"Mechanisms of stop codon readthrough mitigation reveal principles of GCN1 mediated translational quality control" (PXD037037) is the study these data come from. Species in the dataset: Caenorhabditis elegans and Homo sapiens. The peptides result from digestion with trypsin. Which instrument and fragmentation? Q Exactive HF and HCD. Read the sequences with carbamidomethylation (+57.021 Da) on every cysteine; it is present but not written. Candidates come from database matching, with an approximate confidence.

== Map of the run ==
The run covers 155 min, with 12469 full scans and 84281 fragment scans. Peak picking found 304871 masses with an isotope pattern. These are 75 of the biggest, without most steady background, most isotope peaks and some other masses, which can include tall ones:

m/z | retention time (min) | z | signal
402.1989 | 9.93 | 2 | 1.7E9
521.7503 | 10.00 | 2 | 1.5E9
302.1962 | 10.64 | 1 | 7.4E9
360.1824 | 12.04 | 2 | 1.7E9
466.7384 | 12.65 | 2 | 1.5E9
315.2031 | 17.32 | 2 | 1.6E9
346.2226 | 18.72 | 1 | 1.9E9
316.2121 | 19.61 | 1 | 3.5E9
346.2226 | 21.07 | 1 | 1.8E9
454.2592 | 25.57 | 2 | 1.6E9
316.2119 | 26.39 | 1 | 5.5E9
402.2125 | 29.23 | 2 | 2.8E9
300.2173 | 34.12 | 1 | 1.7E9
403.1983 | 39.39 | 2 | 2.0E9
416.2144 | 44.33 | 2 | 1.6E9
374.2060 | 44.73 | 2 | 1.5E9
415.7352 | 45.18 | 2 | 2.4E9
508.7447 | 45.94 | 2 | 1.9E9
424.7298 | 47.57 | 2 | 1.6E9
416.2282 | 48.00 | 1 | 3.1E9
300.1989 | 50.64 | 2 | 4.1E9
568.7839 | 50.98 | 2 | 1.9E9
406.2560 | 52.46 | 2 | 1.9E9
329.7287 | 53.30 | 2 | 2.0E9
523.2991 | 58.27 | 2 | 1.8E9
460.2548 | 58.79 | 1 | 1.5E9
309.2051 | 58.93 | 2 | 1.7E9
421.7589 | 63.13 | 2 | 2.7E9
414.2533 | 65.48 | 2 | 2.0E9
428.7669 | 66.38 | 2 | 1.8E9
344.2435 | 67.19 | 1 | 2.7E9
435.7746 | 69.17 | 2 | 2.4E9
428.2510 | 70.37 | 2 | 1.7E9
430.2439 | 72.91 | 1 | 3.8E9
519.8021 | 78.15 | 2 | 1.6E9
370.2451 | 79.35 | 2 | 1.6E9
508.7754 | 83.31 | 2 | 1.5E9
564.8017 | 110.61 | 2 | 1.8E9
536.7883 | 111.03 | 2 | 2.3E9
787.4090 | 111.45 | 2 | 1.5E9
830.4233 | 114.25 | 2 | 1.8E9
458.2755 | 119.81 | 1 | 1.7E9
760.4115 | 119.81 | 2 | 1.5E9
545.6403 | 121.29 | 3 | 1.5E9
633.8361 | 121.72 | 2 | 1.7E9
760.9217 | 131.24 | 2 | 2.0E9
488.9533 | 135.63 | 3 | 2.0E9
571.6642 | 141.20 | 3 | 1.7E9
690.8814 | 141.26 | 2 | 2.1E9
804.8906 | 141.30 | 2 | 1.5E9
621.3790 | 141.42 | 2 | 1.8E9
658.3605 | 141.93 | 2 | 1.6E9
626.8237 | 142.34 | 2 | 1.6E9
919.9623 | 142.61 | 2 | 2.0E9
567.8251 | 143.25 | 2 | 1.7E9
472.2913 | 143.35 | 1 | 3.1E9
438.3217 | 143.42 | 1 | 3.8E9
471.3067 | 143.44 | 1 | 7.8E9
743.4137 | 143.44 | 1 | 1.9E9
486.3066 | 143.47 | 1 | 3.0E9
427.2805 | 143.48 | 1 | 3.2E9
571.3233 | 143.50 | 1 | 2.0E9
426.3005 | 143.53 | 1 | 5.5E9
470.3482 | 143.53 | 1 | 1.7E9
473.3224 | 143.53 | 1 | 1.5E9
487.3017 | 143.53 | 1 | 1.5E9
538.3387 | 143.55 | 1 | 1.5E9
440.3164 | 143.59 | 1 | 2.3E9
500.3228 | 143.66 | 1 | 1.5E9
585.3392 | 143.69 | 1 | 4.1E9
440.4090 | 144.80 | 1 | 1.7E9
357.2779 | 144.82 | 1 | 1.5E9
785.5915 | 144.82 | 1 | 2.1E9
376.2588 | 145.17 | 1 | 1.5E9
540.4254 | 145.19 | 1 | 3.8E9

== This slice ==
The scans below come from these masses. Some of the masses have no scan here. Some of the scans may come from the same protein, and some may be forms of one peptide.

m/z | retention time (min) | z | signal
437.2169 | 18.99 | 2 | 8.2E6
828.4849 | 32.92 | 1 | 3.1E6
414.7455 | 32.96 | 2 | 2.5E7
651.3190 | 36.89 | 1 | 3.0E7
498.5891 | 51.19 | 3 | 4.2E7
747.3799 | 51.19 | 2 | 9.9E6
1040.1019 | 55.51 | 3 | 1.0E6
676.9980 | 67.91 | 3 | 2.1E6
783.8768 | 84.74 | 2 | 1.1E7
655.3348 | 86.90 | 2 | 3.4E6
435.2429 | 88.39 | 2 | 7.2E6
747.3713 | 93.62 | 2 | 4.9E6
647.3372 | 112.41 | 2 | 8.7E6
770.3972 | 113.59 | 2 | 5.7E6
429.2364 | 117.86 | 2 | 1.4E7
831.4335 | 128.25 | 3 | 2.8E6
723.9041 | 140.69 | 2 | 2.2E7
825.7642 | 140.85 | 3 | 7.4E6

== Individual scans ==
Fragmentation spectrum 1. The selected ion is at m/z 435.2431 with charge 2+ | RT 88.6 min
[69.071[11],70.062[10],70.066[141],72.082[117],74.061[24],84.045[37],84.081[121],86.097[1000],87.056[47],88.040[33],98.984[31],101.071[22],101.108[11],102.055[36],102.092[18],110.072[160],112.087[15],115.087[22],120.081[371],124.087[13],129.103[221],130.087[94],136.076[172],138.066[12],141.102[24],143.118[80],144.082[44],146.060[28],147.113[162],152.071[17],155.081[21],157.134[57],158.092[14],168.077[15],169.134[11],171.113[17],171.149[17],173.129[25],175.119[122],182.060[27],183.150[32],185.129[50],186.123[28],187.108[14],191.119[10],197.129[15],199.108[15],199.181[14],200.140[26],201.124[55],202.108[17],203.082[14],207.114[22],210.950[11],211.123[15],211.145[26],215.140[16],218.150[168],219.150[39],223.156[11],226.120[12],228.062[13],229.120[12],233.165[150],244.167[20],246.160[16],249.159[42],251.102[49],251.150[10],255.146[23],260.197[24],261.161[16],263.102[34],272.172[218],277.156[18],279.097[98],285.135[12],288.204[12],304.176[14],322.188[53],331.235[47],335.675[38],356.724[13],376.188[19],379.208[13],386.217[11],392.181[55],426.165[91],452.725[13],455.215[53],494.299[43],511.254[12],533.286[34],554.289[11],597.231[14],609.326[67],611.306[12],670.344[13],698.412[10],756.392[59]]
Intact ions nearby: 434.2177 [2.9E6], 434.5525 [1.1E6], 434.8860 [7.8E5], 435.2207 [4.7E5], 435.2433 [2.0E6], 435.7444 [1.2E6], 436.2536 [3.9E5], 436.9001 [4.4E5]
Putative peptide: LFDYIAK
Chance of being right: 99%
Interpreted peaks:
- 147.113: y1
- 218.150: y2
- 331.235: y3
- 494.299: y4
- 609.326: y5
- 756.392: y6
- 261.161: b2
- 376.188: b3
- 129.103: y1-H2O
- 130.087: y1-NH3
- 200.140: y2-H2O
- 201.124: y2-NH3
- 233.165: a2
- 157.134: IA-CO internal
- 185.129: IA internal
- 249.159: YI-CO internal
- 251.102: DY-CO internal
- 263.102: FD internal
- 277.156: YI internal
- 279.097: DY internal
- 392.181: DYI internal
- 426.165: FDY internal
- 84.081: K-NH3 immonium
- 86.097: L/I immonium
- 88.040: D immonium
- 101.108: K immonium
- 120.081: F immonium
- 136.076: Y immonium

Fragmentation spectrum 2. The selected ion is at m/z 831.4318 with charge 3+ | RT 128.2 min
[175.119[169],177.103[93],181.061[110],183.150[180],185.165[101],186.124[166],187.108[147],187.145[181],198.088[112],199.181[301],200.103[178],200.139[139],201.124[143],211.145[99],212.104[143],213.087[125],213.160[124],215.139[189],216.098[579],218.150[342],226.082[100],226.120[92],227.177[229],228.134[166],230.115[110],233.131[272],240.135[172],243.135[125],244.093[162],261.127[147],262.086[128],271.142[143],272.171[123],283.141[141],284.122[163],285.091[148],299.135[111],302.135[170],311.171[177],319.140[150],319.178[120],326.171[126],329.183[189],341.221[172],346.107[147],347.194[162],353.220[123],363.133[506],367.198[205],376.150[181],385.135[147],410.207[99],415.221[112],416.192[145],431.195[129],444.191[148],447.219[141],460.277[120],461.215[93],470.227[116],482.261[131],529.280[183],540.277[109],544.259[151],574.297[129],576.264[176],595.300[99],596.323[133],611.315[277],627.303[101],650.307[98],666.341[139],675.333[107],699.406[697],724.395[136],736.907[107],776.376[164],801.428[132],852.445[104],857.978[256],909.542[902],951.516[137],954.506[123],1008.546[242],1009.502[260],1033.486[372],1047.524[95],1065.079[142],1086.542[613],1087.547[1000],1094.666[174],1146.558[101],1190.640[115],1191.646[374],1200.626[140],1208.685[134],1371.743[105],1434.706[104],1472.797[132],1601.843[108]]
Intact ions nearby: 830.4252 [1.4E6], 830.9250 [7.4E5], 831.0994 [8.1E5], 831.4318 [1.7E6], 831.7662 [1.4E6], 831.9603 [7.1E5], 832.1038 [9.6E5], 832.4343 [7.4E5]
Putative peptide: TNM[Oxidation]IDSVIETYNGKPIPAAIEAK isolated at M+1
Chance of being right: 99%
Interpreted peaks:
- 218.150: y2
- 347.194: y3
- 460.277: y4
- 699.406: y7
- 909.542: y9
- 1094.666: y11
- 1208.685: y12
- 1371.743: y13
- 1472.797: y14
- 736.907: y14^2+
- 1601.843: y15
- 801.428: y15^2+
- 857.978: y16^2+
- 1008.546: y19^2+
- 1065.079: y20^2+
- 216.098: b2
- 363.133: b3
- 200.139: y2-H2O
- 201.124: y2-NH3
- 329.183: y3-H2O
- 198.088: b2-H2O
- 299.135: b3-CH4SO
- 346.107: b3-NH3
- 240.135: PAA internal
- 284.122: DSV-H2O internal
- 302.135: DSV internal
- 353.220: IPAA internal
- 415.221: IDSV internal
- 482.261: PAAIE internal

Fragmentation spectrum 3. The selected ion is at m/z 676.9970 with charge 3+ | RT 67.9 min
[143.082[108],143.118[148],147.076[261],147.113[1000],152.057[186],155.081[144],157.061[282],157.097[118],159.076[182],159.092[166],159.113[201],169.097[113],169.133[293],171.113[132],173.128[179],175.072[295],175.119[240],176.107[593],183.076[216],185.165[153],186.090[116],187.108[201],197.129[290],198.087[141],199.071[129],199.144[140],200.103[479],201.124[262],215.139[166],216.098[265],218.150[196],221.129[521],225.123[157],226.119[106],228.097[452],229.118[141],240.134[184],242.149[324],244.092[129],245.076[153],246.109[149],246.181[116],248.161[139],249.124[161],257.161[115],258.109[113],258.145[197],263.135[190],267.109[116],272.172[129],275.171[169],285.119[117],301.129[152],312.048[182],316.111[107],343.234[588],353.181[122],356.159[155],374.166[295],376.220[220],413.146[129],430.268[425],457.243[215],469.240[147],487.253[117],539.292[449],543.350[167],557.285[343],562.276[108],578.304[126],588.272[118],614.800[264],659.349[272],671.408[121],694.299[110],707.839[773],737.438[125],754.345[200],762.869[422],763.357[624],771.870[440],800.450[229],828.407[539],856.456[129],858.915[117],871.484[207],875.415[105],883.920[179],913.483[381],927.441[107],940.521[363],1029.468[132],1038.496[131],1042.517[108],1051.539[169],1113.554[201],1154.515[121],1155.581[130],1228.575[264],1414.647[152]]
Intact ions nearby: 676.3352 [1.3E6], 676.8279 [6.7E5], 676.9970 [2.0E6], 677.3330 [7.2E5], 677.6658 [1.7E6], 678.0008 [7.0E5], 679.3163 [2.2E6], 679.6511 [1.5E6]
Putative peptide: SSAQLQWDAEGPARNEAAK
Chance of being right: 99%
Interpreted peaks:
- 147.113: y1
- 218.150: y2
- 856.456: y8
- 913.483: y9
- 457.243: y9^2+
- 1042.517: y10
- 1113.554: y11
- 557.285: y11^2+
- 1228.575: y12
- 614.800: y12^2+
- 1414.647: y13
- 707.839: y13^2+
- 771.870: y14^2+
- 828.407: y15^2+
- 175.072: b2
- 246.109: b3
- 374.166: b4
- 487.253: b5
- 201.124: y2-NH3
- 762.869: y14-H2O^2+
- 763.357: y14-NH3^2+
- 883.920: y16-NH3^2+
- 157.061: b2-H2O
- 228.097: b3-H2O
- 356.159: b4-H2O
- 469.240: b5-H2O
- 147.076: a2
- 226.119: GPA internal
- 258.109: AEG internal
- 316.111: DAE internal
- 159.092: W immonium

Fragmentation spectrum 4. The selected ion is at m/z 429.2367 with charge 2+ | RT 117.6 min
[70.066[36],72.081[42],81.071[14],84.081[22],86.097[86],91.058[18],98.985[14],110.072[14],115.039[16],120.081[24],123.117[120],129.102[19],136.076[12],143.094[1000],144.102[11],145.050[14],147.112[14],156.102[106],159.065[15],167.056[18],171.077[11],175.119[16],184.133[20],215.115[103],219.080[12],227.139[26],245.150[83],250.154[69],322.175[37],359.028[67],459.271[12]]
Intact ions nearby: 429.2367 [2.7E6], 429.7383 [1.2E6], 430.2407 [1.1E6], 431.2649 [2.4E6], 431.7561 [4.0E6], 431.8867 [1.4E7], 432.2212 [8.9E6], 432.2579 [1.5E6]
Putative peptide: unidentified

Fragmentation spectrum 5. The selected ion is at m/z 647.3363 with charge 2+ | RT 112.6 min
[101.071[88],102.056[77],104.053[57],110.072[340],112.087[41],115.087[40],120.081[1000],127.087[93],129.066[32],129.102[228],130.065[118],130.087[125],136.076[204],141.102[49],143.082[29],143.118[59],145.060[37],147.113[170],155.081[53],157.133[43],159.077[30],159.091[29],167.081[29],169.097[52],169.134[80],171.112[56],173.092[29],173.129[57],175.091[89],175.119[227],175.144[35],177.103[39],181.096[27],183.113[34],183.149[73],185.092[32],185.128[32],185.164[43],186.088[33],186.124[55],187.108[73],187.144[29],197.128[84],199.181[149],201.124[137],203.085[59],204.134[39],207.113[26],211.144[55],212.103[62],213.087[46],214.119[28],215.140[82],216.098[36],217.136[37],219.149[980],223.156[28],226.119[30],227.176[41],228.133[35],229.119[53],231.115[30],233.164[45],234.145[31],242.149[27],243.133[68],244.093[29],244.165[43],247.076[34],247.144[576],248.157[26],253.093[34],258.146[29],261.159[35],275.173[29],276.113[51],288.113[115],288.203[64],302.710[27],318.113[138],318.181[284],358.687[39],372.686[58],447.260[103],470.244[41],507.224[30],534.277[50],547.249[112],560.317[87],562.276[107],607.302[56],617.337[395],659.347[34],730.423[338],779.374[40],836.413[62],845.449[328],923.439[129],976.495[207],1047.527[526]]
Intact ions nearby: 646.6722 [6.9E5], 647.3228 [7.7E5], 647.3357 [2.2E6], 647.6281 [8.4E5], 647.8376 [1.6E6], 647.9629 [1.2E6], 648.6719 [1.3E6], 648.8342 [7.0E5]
Putative peptide: FVAMDLGGTNLR
Chance of being right: 99%
Interpreted peaks:
- 175.119: y1
- 288.203: y2
- 560.317: y5
- 617.337: y6
- 730.423: y7
- 845.449: y8
- 976.495: y9
- 1047.527: y10
- 247.144: b2
- 318.181: b3
- 219.149: a2
- 143.118: VA-CO internal
- 159.077: GT internal
- 171.112: VA internal
- 175.091: AM-CO internal
- 201.124: DL-CO internal
- 203.085: AM internal
- 216.098: TN internal
- 228.133: NL internal
- 229.119: DL internal
- 247.076: MD internal
- 318.113: AMD internal
- 104.053: M immonium
- 112.087: R-NH3 immonium
- 120.081: F immonium

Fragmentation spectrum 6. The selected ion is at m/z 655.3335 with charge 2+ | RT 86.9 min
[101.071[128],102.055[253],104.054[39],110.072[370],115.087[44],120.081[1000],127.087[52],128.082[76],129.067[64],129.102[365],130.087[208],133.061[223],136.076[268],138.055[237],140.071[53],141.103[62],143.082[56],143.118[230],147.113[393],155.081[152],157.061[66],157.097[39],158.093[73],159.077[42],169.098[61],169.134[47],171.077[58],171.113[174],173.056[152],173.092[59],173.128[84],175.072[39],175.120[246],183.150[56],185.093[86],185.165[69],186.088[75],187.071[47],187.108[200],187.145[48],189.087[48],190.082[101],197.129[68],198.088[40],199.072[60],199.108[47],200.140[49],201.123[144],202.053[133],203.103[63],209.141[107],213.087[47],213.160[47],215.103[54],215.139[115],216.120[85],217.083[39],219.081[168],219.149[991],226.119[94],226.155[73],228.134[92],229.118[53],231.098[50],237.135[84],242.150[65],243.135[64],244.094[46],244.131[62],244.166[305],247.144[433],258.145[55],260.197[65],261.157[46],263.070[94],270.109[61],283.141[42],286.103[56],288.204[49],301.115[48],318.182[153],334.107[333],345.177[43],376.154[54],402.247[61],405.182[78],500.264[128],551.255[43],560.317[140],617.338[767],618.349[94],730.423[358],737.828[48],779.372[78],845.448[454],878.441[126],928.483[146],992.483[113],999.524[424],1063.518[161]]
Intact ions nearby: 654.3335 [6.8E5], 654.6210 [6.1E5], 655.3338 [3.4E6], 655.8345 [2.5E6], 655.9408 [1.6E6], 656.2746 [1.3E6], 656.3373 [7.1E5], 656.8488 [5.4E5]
Relative to scan 5, this peptide measures about 15.99 Da heavier. Recurring here: that scan's b2, b3, y1, y2, y5, y6, y7 and y8. Shifted by that mass: that scan's y9 to 992.483, y10 to 1063.518.
Putative peptide: FVAM[Oxidation]DLGGTNLR
Chance of being right: 99%
Interpreted peaks:
- 175.120: y1
- 288.204: y2
- 402.247: y3
- 560.317: y5
- 617.338: y6
- 730.423: y7
- 845.448: y8
- 992.483: y9
- 1063.518: y10
- 247.144: b2
- 318.182: b3
- 158.093: y1-NH3
- 928.483: y9-CH4SO
- 999.524: y10-CH4SO
- 219.149: a2
- 228.134: LGG internal
- 334.107: AM[Oxidation]D internal
- 376.154: M[Oxidation]DL internal
- 104.054: M immonium
- 120.081: F immonium

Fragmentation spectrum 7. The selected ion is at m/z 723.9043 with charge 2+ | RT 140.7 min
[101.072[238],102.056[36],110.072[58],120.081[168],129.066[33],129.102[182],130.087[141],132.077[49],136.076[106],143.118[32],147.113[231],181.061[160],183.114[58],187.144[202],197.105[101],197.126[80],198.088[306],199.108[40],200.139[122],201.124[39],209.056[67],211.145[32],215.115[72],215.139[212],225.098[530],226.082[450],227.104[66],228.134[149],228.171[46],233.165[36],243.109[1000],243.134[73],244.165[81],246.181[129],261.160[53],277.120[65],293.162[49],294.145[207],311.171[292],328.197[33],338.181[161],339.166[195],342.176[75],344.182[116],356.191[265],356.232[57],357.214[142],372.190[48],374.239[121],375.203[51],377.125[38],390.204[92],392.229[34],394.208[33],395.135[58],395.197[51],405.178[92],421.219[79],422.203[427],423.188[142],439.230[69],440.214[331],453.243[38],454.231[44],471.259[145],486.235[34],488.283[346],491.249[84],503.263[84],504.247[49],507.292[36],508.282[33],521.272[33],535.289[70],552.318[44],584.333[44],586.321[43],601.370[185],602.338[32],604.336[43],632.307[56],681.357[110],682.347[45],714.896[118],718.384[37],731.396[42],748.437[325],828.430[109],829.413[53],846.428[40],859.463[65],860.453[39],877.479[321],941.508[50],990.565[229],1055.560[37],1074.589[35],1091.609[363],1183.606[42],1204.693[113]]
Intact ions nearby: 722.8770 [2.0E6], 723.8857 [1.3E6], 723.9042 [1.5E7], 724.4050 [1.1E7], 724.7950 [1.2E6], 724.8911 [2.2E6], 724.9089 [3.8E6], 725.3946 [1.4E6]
Putative peptide: QNITLEFLNQVK
Chance of being right: 99%
Interpreted peaks:
- 147.113: y1
- 246.181: y2
- 374.239: y3
- 488.283: y4
- 601.370: y5
- 748.437: y6
- 877.479: y7
- 990.565: y8
- 1091.609: y9
- 1204.693: y10
- 243.109: b2
- 356.191: b3
- 846.428: b7
- 129.102: y1-H2O
- 130.087: y1-NH3
- 228.171: y2-H2O
- 356.232: y3-H2O
- 357.214: y3-NH3
- 471.259: y4-NH3
- 859.463: y7-H2O
- 860.453: y7-NH3
- 1074.589: y9-NH3
- 225.098: b2-H2O
- 226.082: b2-NH3
- 338.181: b3-H2O
- 339.166: b3-NH3
- 439.230: b4-H2O
- 440.214: b4-NH3
- 552.318: b5-H2O
- 681.357: b6-H2O
- 682.347: b6-NH3
- 828.430: b7-H2O
- 829.413: b7-NH3
- 941.508: b8-H2O
- 1055.560: b9-H2O
- 1183.606: b10-H2O
- 101.072: a1
- 215.115: a2
- 328.197: a3
- 714.896: prec-H2O^2+
- 187.144: IT-CO internal
- 200.139: NI-CO internal
- 215.139: IT internal
- 228.134: NI internal
- 233.165: FL-CO internal
- 243.134: LE internal
- 261.160: FL internal
- 277.120: EF internal
- 342.176: NQV internal
- 344.182: TLE internal
- 372.190: LEF-H2O internal
- 375.203: FLN internal
- 390.204: LEF internal
- 491.249: TLEF internal
- 503.263: FLNQ internal
- 504.247: EFLN internal
- 102.056: E immonium
- 120.081: F immonium

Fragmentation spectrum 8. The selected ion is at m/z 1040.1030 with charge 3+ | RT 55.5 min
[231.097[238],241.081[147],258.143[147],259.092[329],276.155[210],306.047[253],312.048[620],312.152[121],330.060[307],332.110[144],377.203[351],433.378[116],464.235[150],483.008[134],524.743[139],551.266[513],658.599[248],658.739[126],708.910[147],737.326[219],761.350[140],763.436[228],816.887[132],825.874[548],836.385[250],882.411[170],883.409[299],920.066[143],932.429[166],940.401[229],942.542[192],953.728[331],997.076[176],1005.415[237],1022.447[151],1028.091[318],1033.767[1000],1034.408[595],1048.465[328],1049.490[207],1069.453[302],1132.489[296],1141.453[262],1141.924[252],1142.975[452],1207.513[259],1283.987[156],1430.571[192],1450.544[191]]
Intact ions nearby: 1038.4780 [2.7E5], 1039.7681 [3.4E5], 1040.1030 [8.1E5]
Putative peptide: EETDDDKFEENDERESTPDVADSSTEK isolated at M+1
Chance of being right: 99%
Interpreted peaks:
- 276.155: y2
- 377.203: y3
- 464.235: y4
- 551.266: y5
- 737.326: y7
- 836.385: y8
- 1048.465: y10
- 524.743: y10^2+
- 761.350: y14^2+
- 825.874: y15^2+
- 940.401: y17^2+
- 1069.453: y19^2+
- 1142.975: y20^2+
- 953.728: y25^3+
- 259.092: b2
- 1141.453: b19^2+
- 1283.987: b22^2+
- 258.143: y2-H2O
- 1132.489: y11-NH3
- 816.887: y15-H2O^2+
- 241.081: b2-H2O
- 231.097: a2
- 1033.767: prec-H2O^3+
- 312.152: PDV internal
- 332.110: TDD internal

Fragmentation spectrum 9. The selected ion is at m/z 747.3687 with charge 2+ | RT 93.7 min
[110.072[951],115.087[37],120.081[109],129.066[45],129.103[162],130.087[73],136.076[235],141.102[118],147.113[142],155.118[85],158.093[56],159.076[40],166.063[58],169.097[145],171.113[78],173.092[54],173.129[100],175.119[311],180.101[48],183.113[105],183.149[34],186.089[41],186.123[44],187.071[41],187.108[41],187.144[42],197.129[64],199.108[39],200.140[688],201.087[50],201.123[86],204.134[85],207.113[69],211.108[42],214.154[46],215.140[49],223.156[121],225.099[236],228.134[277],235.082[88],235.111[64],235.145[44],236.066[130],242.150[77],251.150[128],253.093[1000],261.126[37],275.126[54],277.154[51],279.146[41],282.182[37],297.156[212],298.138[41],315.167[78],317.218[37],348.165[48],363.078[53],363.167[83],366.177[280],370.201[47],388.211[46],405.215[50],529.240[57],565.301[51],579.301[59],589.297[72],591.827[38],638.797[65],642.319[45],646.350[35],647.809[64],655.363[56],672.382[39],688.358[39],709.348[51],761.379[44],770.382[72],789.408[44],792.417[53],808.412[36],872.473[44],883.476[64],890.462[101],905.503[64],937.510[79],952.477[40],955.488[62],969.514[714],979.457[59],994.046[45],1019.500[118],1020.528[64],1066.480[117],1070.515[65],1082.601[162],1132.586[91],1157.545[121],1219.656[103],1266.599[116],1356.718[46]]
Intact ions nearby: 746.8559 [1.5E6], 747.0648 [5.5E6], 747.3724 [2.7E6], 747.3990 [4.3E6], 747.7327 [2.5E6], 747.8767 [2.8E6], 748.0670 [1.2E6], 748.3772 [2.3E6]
Putative peptide: NISLSSMDNNTLGK
Chance of being right: 99%
Interpreted peaks:
- 147.113: y1
- 204.134: y2
- 317.218: y3
- 646.350: y6
- 761.379: y7
- 979.457: y9
- 1066.480: y10
- 1266.599: y12
- 228.134: b2
- 315.167: b3
- 129.103: y1-H2O
- 130.087: y1-NH3
- 186.123: y2-H2O
- 187.108: y2-NH3
- 211.108: b2-NH3
- 297.156: b3-H2O
- 298.138: b3-NH3
- 200.140: a2
Another precursor seems to contribute: DHIYLQLHHLPAEQLQQR, 3+, precursor 747.06. Ions: y1 175.119, b2 253.093, b3 366.177, b4 529.240, y5 672.382, b6 770.382, y8 969.514, b8 1020.528, y9 1082.601, y10 1219.656, y11 1356.718

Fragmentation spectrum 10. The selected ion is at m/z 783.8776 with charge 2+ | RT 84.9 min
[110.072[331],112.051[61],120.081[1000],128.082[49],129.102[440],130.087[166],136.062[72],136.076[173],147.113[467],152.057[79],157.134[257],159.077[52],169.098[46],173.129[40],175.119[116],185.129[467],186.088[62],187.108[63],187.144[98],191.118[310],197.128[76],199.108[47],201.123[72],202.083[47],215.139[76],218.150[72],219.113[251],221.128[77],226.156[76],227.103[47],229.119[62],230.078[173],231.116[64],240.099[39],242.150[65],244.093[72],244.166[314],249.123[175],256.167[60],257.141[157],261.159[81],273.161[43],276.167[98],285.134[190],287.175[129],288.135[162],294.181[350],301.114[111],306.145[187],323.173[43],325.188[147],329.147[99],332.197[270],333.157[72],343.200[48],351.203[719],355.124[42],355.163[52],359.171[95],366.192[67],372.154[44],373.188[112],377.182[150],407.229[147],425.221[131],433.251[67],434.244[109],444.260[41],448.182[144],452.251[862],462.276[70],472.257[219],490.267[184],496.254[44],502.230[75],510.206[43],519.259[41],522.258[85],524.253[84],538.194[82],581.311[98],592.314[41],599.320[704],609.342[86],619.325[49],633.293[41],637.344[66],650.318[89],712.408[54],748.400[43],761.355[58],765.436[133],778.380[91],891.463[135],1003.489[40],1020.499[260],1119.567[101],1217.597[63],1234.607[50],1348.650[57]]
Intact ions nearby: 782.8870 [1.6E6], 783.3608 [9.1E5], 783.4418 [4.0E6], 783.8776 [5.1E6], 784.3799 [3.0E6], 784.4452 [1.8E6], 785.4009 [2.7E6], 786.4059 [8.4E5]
Putative peptide: FANDVELQQDYPK
Chance of being right: 99%
Interpreted peaks:
- 147.113: y1
- 244.166: y2
- 407.229: y3
- 522.258: y4
- 650.318: y5
- 778.380: y6
- 891.463: y7
- 1020.499: y8
- 1119.567: y9
- 1234.607: y10
- 1348.650: y11
- 219.113: b2
- 333.157: b3
- 448.182: b4
- 129.102: y1-H2O
- 130.087: y1-NH3
- 226.156: y2-H2O
- 633.293: y5-NH3
- 761.355: y6-NH3
- 1003.489: y8-NH3
- 191.118: a2
- 301.114: AND internal
- 329.147: NDV internal
- 372.154: QQD internal
- 120.081: F immonium
- 136.076: Y immonium

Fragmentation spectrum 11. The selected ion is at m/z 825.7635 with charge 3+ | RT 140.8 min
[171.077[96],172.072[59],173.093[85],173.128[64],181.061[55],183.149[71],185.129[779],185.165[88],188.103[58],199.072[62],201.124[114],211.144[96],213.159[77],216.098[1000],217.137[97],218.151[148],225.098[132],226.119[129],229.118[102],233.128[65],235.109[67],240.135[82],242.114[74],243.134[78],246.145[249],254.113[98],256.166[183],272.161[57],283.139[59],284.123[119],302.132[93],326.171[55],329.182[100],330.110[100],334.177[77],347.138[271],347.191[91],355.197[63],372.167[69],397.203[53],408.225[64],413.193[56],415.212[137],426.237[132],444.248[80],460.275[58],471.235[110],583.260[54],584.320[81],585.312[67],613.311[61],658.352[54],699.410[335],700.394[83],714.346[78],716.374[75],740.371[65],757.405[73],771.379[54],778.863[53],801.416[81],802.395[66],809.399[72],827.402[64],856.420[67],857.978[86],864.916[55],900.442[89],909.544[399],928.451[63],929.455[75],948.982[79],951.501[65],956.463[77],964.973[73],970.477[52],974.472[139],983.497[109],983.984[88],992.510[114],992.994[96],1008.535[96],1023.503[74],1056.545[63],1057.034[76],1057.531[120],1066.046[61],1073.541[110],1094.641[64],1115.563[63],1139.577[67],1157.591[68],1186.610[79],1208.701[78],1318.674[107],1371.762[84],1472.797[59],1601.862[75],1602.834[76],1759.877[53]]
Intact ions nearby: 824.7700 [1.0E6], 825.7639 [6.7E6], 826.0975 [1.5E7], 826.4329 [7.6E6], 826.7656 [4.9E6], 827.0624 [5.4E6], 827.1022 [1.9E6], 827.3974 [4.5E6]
Putative peptide: TNMIDSVIETYNGKPIPAAIEAK
Chance of being right: 99%
Interpreted peaks:
- 218.151: y2
- 347.191: y3
- 460.275: y4
- 699.410: y7
- 909.544: y9
- 1094.641: y11
- 1208.701: y12
- 1371.762: y13
- 1472.797: y14
- 1601.862: y15
- 801.416: y15^2+
- 857.978: y16^2+
- 1008.535: y19^2+
- 216.098: b2
- 347.138: b3
- 201.124: y2-NH3
- 329.182: y3-H2O
- 199.072: b2-NH3
- 330.110: b3-NH3
- 856.420: b8-H2O
- 1759.877: b16-NH3
- 928.451: b17-H2O^2+
- 1056.545: b20-NH3^2+
- 188.103: a2
- 240.135: PAA internal
- 256.166: AAI internal
- 284.123: DSV-H2O internal
- 302.132: DSV internal

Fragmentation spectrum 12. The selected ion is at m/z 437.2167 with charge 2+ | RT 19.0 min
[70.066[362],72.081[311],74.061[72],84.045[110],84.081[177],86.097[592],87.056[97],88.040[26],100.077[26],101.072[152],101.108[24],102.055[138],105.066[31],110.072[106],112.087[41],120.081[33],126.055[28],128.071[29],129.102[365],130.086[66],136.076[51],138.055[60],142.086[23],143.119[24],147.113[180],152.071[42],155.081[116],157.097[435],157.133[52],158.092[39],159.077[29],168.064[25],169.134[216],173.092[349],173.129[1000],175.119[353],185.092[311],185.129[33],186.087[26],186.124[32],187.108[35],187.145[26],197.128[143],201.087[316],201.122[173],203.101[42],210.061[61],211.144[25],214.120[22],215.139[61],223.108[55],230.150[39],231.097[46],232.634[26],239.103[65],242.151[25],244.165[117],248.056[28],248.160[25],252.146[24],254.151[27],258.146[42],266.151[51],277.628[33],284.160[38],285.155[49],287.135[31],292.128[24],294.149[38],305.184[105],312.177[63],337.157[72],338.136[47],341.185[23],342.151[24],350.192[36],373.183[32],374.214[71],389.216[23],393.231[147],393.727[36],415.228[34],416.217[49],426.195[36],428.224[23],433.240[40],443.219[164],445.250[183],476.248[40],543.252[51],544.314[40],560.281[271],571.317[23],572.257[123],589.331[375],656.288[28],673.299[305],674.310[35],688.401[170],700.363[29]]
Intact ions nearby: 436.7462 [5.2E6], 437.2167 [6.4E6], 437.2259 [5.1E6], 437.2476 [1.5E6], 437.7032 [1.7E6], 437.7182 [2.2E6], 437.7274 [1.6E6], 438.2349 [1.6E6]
Putative peptide: SLTEMHR
Chance of being right: 98%
Interpreted peaks:
- 175.119: y1
- 312.177: y2
- 443.219: y3
- 572.257: y4
- 673.299: y5
- 337.157: y5^2+
- 201.122: b2
- 158.092: y1-NH3
- 426.195: y3-NH3
- 277.628: y4-H2O^2+
- 656.288: y5-NH3
- 284.160: b3-H2O
- 173.129: a2
- 74.061: T immonium
- 84.045: E-H2O immonium
- 86.097: L/I immonium
- 102.055: E immonium
- 110.072: H immonium
- 112.087: R-NH3 immonium

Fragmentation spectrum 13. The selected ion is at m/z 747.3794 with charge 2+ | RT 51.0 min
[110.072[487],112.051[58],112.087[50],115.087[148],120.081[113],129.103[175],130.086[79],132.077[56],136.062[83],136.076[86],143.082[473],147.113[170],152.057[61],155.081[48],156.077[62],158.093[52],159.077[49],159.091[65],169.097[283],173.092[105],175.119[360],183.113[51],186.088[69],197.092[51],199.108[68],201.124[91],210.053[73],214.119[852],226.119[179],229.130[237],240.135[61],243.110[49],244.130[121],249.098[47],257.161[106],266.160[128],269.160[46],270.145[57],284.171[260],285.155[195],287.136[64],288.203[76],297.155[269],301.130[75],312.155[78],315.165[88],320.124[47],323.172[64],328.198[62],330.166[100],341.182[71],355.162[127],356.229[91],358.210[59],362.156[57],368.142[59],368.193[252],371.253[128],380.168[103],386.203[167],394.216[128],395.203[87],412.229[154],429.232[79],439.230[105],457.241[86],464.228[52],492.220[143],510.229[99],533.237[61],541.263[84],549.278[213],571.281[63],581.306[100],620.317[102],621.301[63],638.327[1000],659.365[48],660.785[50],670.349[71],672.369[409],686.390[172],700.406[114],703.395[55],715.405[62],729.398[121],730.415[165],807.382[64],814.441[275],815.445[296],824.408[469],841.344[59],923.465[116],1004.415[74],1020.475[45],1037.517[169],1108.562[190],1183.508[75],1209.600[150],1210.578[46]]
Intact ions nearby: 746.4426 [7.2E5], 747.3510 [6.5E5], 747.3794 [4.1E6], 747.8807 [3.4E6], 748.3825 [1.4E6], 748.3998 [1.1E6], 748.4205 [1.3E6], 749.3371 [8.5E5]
Putative peptide: AAAATANVWPEQHK
Chance of being right: 99%
Interpreted peaks:
- 147.113: y1
- 284.171: y2
- 412.229: y3
- 638.327: y5
- 824.408: y6
- 923.465: y7
- 1037.517: y8
- 1108.562: y9
- 1209.600: y10
- 143.082: b2
- 214.119: b3
- 285.155: b4
- 386.203: b5
- 457.241: b6
- 571.281: b7
- 670.349: b8
- 1210.578: b12
- 129.103: y1-H2O
- 130.086: y1-NH3
- 266.160: y2-H2O
- 395.203: y3-NH3
- 620.317: y5-H2O
- 621.301: y5-NH3
- 807.382: y6-NH3
- 1020.475: y8-NH3
- 368.193: b5-H2O
- 439.230: b6-H2O
- 115.087: a2
- 257.161: a4
- 358.210: a5
- 155.081: AT-H2O internal
- 158.093: AN-CO internal
- 173.092: AT internal
- 186.088: AN internal
- 226.119: AAT-H2O internal
- 244.130: AAT internal
- 287.136: TAN internal
- 315.165: AAAT internal
- 355.162: PEQ internal
- 492.220: PEQH internal
- 110.072: H immonium
- 159.091: W immonium

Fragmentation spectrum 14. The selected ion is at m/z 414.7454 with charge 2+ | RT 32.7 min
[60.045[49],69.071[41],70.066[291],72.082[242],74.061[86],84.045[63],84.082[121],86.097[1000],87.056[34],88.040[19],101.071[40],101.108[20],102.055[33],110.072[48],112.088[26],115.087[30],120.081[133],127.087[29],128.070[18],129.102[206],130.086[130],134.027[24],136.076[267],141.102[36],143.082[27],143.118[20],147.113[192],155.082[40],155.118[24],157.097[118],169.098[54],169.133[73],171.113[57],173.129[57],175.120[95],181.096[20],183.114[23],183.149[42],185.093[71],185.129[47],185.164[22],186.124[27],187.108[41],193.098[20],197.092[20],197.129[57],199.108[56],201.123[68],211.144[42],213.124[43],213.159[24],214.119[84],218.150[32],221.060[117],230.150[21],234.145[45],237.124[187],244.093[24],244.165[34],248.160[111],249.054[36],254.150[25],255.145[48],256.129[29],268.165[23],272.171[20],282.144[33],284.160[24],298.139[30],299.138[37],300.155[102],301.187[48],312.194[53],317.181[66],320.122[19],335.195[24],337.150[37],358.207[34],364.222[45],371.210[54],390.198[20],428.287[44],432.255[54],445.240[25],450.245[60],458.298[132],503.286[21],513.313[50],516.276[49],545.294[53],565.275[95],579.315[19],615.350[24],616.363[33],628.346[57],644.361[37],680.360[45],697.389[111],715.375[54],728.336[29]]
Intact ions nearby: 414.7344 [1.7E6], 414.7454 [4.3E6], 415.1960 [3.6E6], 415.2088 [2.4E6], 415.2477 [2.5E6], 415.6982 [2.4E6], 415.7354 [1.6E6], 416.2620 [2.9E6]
Putative peptide: TPTTPLAK
Chance of being right: 98%
Interpreted peaks:
- 147.113: y1
- 218.150: y2
- 428.287: y4
- 364.222: y7^2+
- 199.108: b2
- 300.155: b3
- 129.102: y1-H2O
- 130.086: y1-NH3
- 201.123: y2-NH3
- 181.096: b2-H2O
- 282.144: b3-H2O
- 74.061: a1
- 171.113: a2
- 312.194: TPL internal
- 70.066: P immonium
- 84.082: K-NH3 immonium
- 86.097: L/I immonium
- 101.108: K immonium

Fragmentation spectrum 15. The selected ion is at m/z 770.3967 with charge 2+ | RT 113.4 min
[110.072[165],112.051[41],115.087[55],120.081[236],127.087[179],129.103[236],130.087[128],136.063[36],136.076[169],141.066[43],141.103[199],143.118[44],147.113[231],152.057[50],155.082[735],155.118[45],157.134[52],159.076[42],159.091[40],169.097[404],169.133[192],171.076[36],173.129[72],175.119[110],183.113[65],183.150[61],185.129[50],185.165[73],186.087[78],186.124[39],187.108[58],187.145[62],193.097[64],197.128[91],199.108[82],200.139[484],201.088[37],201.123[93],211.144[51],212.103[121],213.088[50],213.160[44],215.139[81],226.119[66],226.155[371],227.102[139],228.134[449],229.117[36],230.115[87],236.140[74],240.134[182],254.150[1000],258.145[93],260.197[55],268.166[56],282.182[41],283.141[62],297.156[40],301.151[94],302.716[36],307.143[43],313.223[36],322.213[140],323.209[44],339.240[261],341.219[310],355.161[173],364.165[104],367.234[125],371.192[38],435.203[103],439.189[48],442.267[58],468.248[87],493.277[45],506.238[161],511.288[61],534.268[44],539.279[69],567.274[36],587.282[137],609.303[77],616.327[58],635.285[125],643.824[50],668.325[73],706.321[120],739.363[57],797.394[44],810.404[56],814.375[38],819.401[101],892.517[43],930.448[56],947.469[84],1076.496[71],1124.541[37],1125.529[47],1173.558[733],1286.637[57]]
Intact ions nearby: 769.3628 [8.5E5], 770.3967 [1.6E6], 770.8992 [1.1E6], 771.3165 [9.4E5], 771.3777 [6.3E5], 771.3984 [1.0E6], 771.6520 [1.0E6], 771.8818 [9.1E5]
Putative peptide: GPVLPEQLAEAAGCK
Chance of being right: 99%
Interpreted peaks:
- 147.113: y1
- 307.143: y2
- 364.165: y3
- 435.203: y4
- 506.238: y5
- 635.285: y6
- 706.321: y7
- 819.401: y8
- 947.469: y9
- 1076.496: y10
- 1173.558: y11
- 587.282: y11^2+
- 1286.637: y12
- 643.824: y12^2+
- 155.082: b2
- 254.150: b3
- 367.234: b4
- 129.103: y1-H2O
- 130.087: y1-NH3
- 236.140: b3-H2O
- 127.087: a2
- 226.155: a3
- 339.240: a4
- 355.161: PEQ internal
- 371.192: EQL internal
- 468.248: LPEQ internal
- 539.279: PEQLA internal
- 668.325: PEQLAE internal

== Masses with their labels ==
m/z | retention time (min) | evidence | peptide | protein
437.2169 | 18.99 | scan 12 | SLTEMHR | eif-3.E
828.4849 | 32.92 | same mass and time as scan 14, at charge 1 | TPTTPLAK | hxk-2
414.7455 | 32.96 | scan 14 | TPTTPLAK | hxk-2
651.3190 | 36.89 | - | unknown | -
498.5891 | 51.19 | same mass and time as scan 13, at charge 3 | AAAATANVWPEQHK | F37H8.5
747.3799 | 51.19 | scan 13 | AAAATANVWPEQHK | F37H8.5
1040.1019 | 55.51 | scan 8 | EETDDDKFEENDERESTPDVADSSTEK isolated at M+1 | ifg-1
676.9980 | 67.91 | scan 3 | SSAQLQWDAEGPARNEAAK | pro-1
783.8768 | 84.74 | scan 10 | FANDVELQQDYPK | ifg-1
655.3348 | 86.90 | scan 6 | FVAM[Oxidation]DLGGTNLR | hxk-2
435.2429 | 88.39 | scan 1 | LFDYIAK | hxk-2
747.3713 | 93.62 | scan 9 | NISLSSMDNNTLGK | ifg-1
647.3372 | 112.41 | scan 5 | FVAMDLGGTNLR | hxk-2
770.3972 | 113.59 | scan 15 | GPVLPEQLAEAAGCK | rips-1
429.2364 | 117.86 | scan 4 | unknown | -
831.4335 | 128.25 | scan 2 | TNM[Oxidation]IDSVIETYNGKPIPAAIEAK isolated at M+1 | eif-3.E
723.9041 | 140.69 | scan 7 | QNITLEFLNQVK | ifg-1
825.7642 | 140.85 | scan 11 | TNMIDSVIETYNGKPIPAAIEAK | eif-3.E

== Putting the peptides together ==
- Scans 1, 5, 6 and 14: 3 peptides of Phosphotransferase (hxk-2, Q9XU15). These scans cover residues 28-35, 104-115 and 148-154 of its 552 residues.
- Scans 2, 11 and 12: 2 peptides of Eukaryotic translation initiation factor 3 subunit E (eif-3.E, O61820). These scans cover residues 36-42 and 48-70 of its 432 residues.
- Scans 7, 8, 9 and 10: 4 peptides of MIF4G domain-containing protein (ifg-1, A0A486WX07). These scans cover residues 186-197, 317-343, 847-860 and 1039-1051 of its 1160 residues.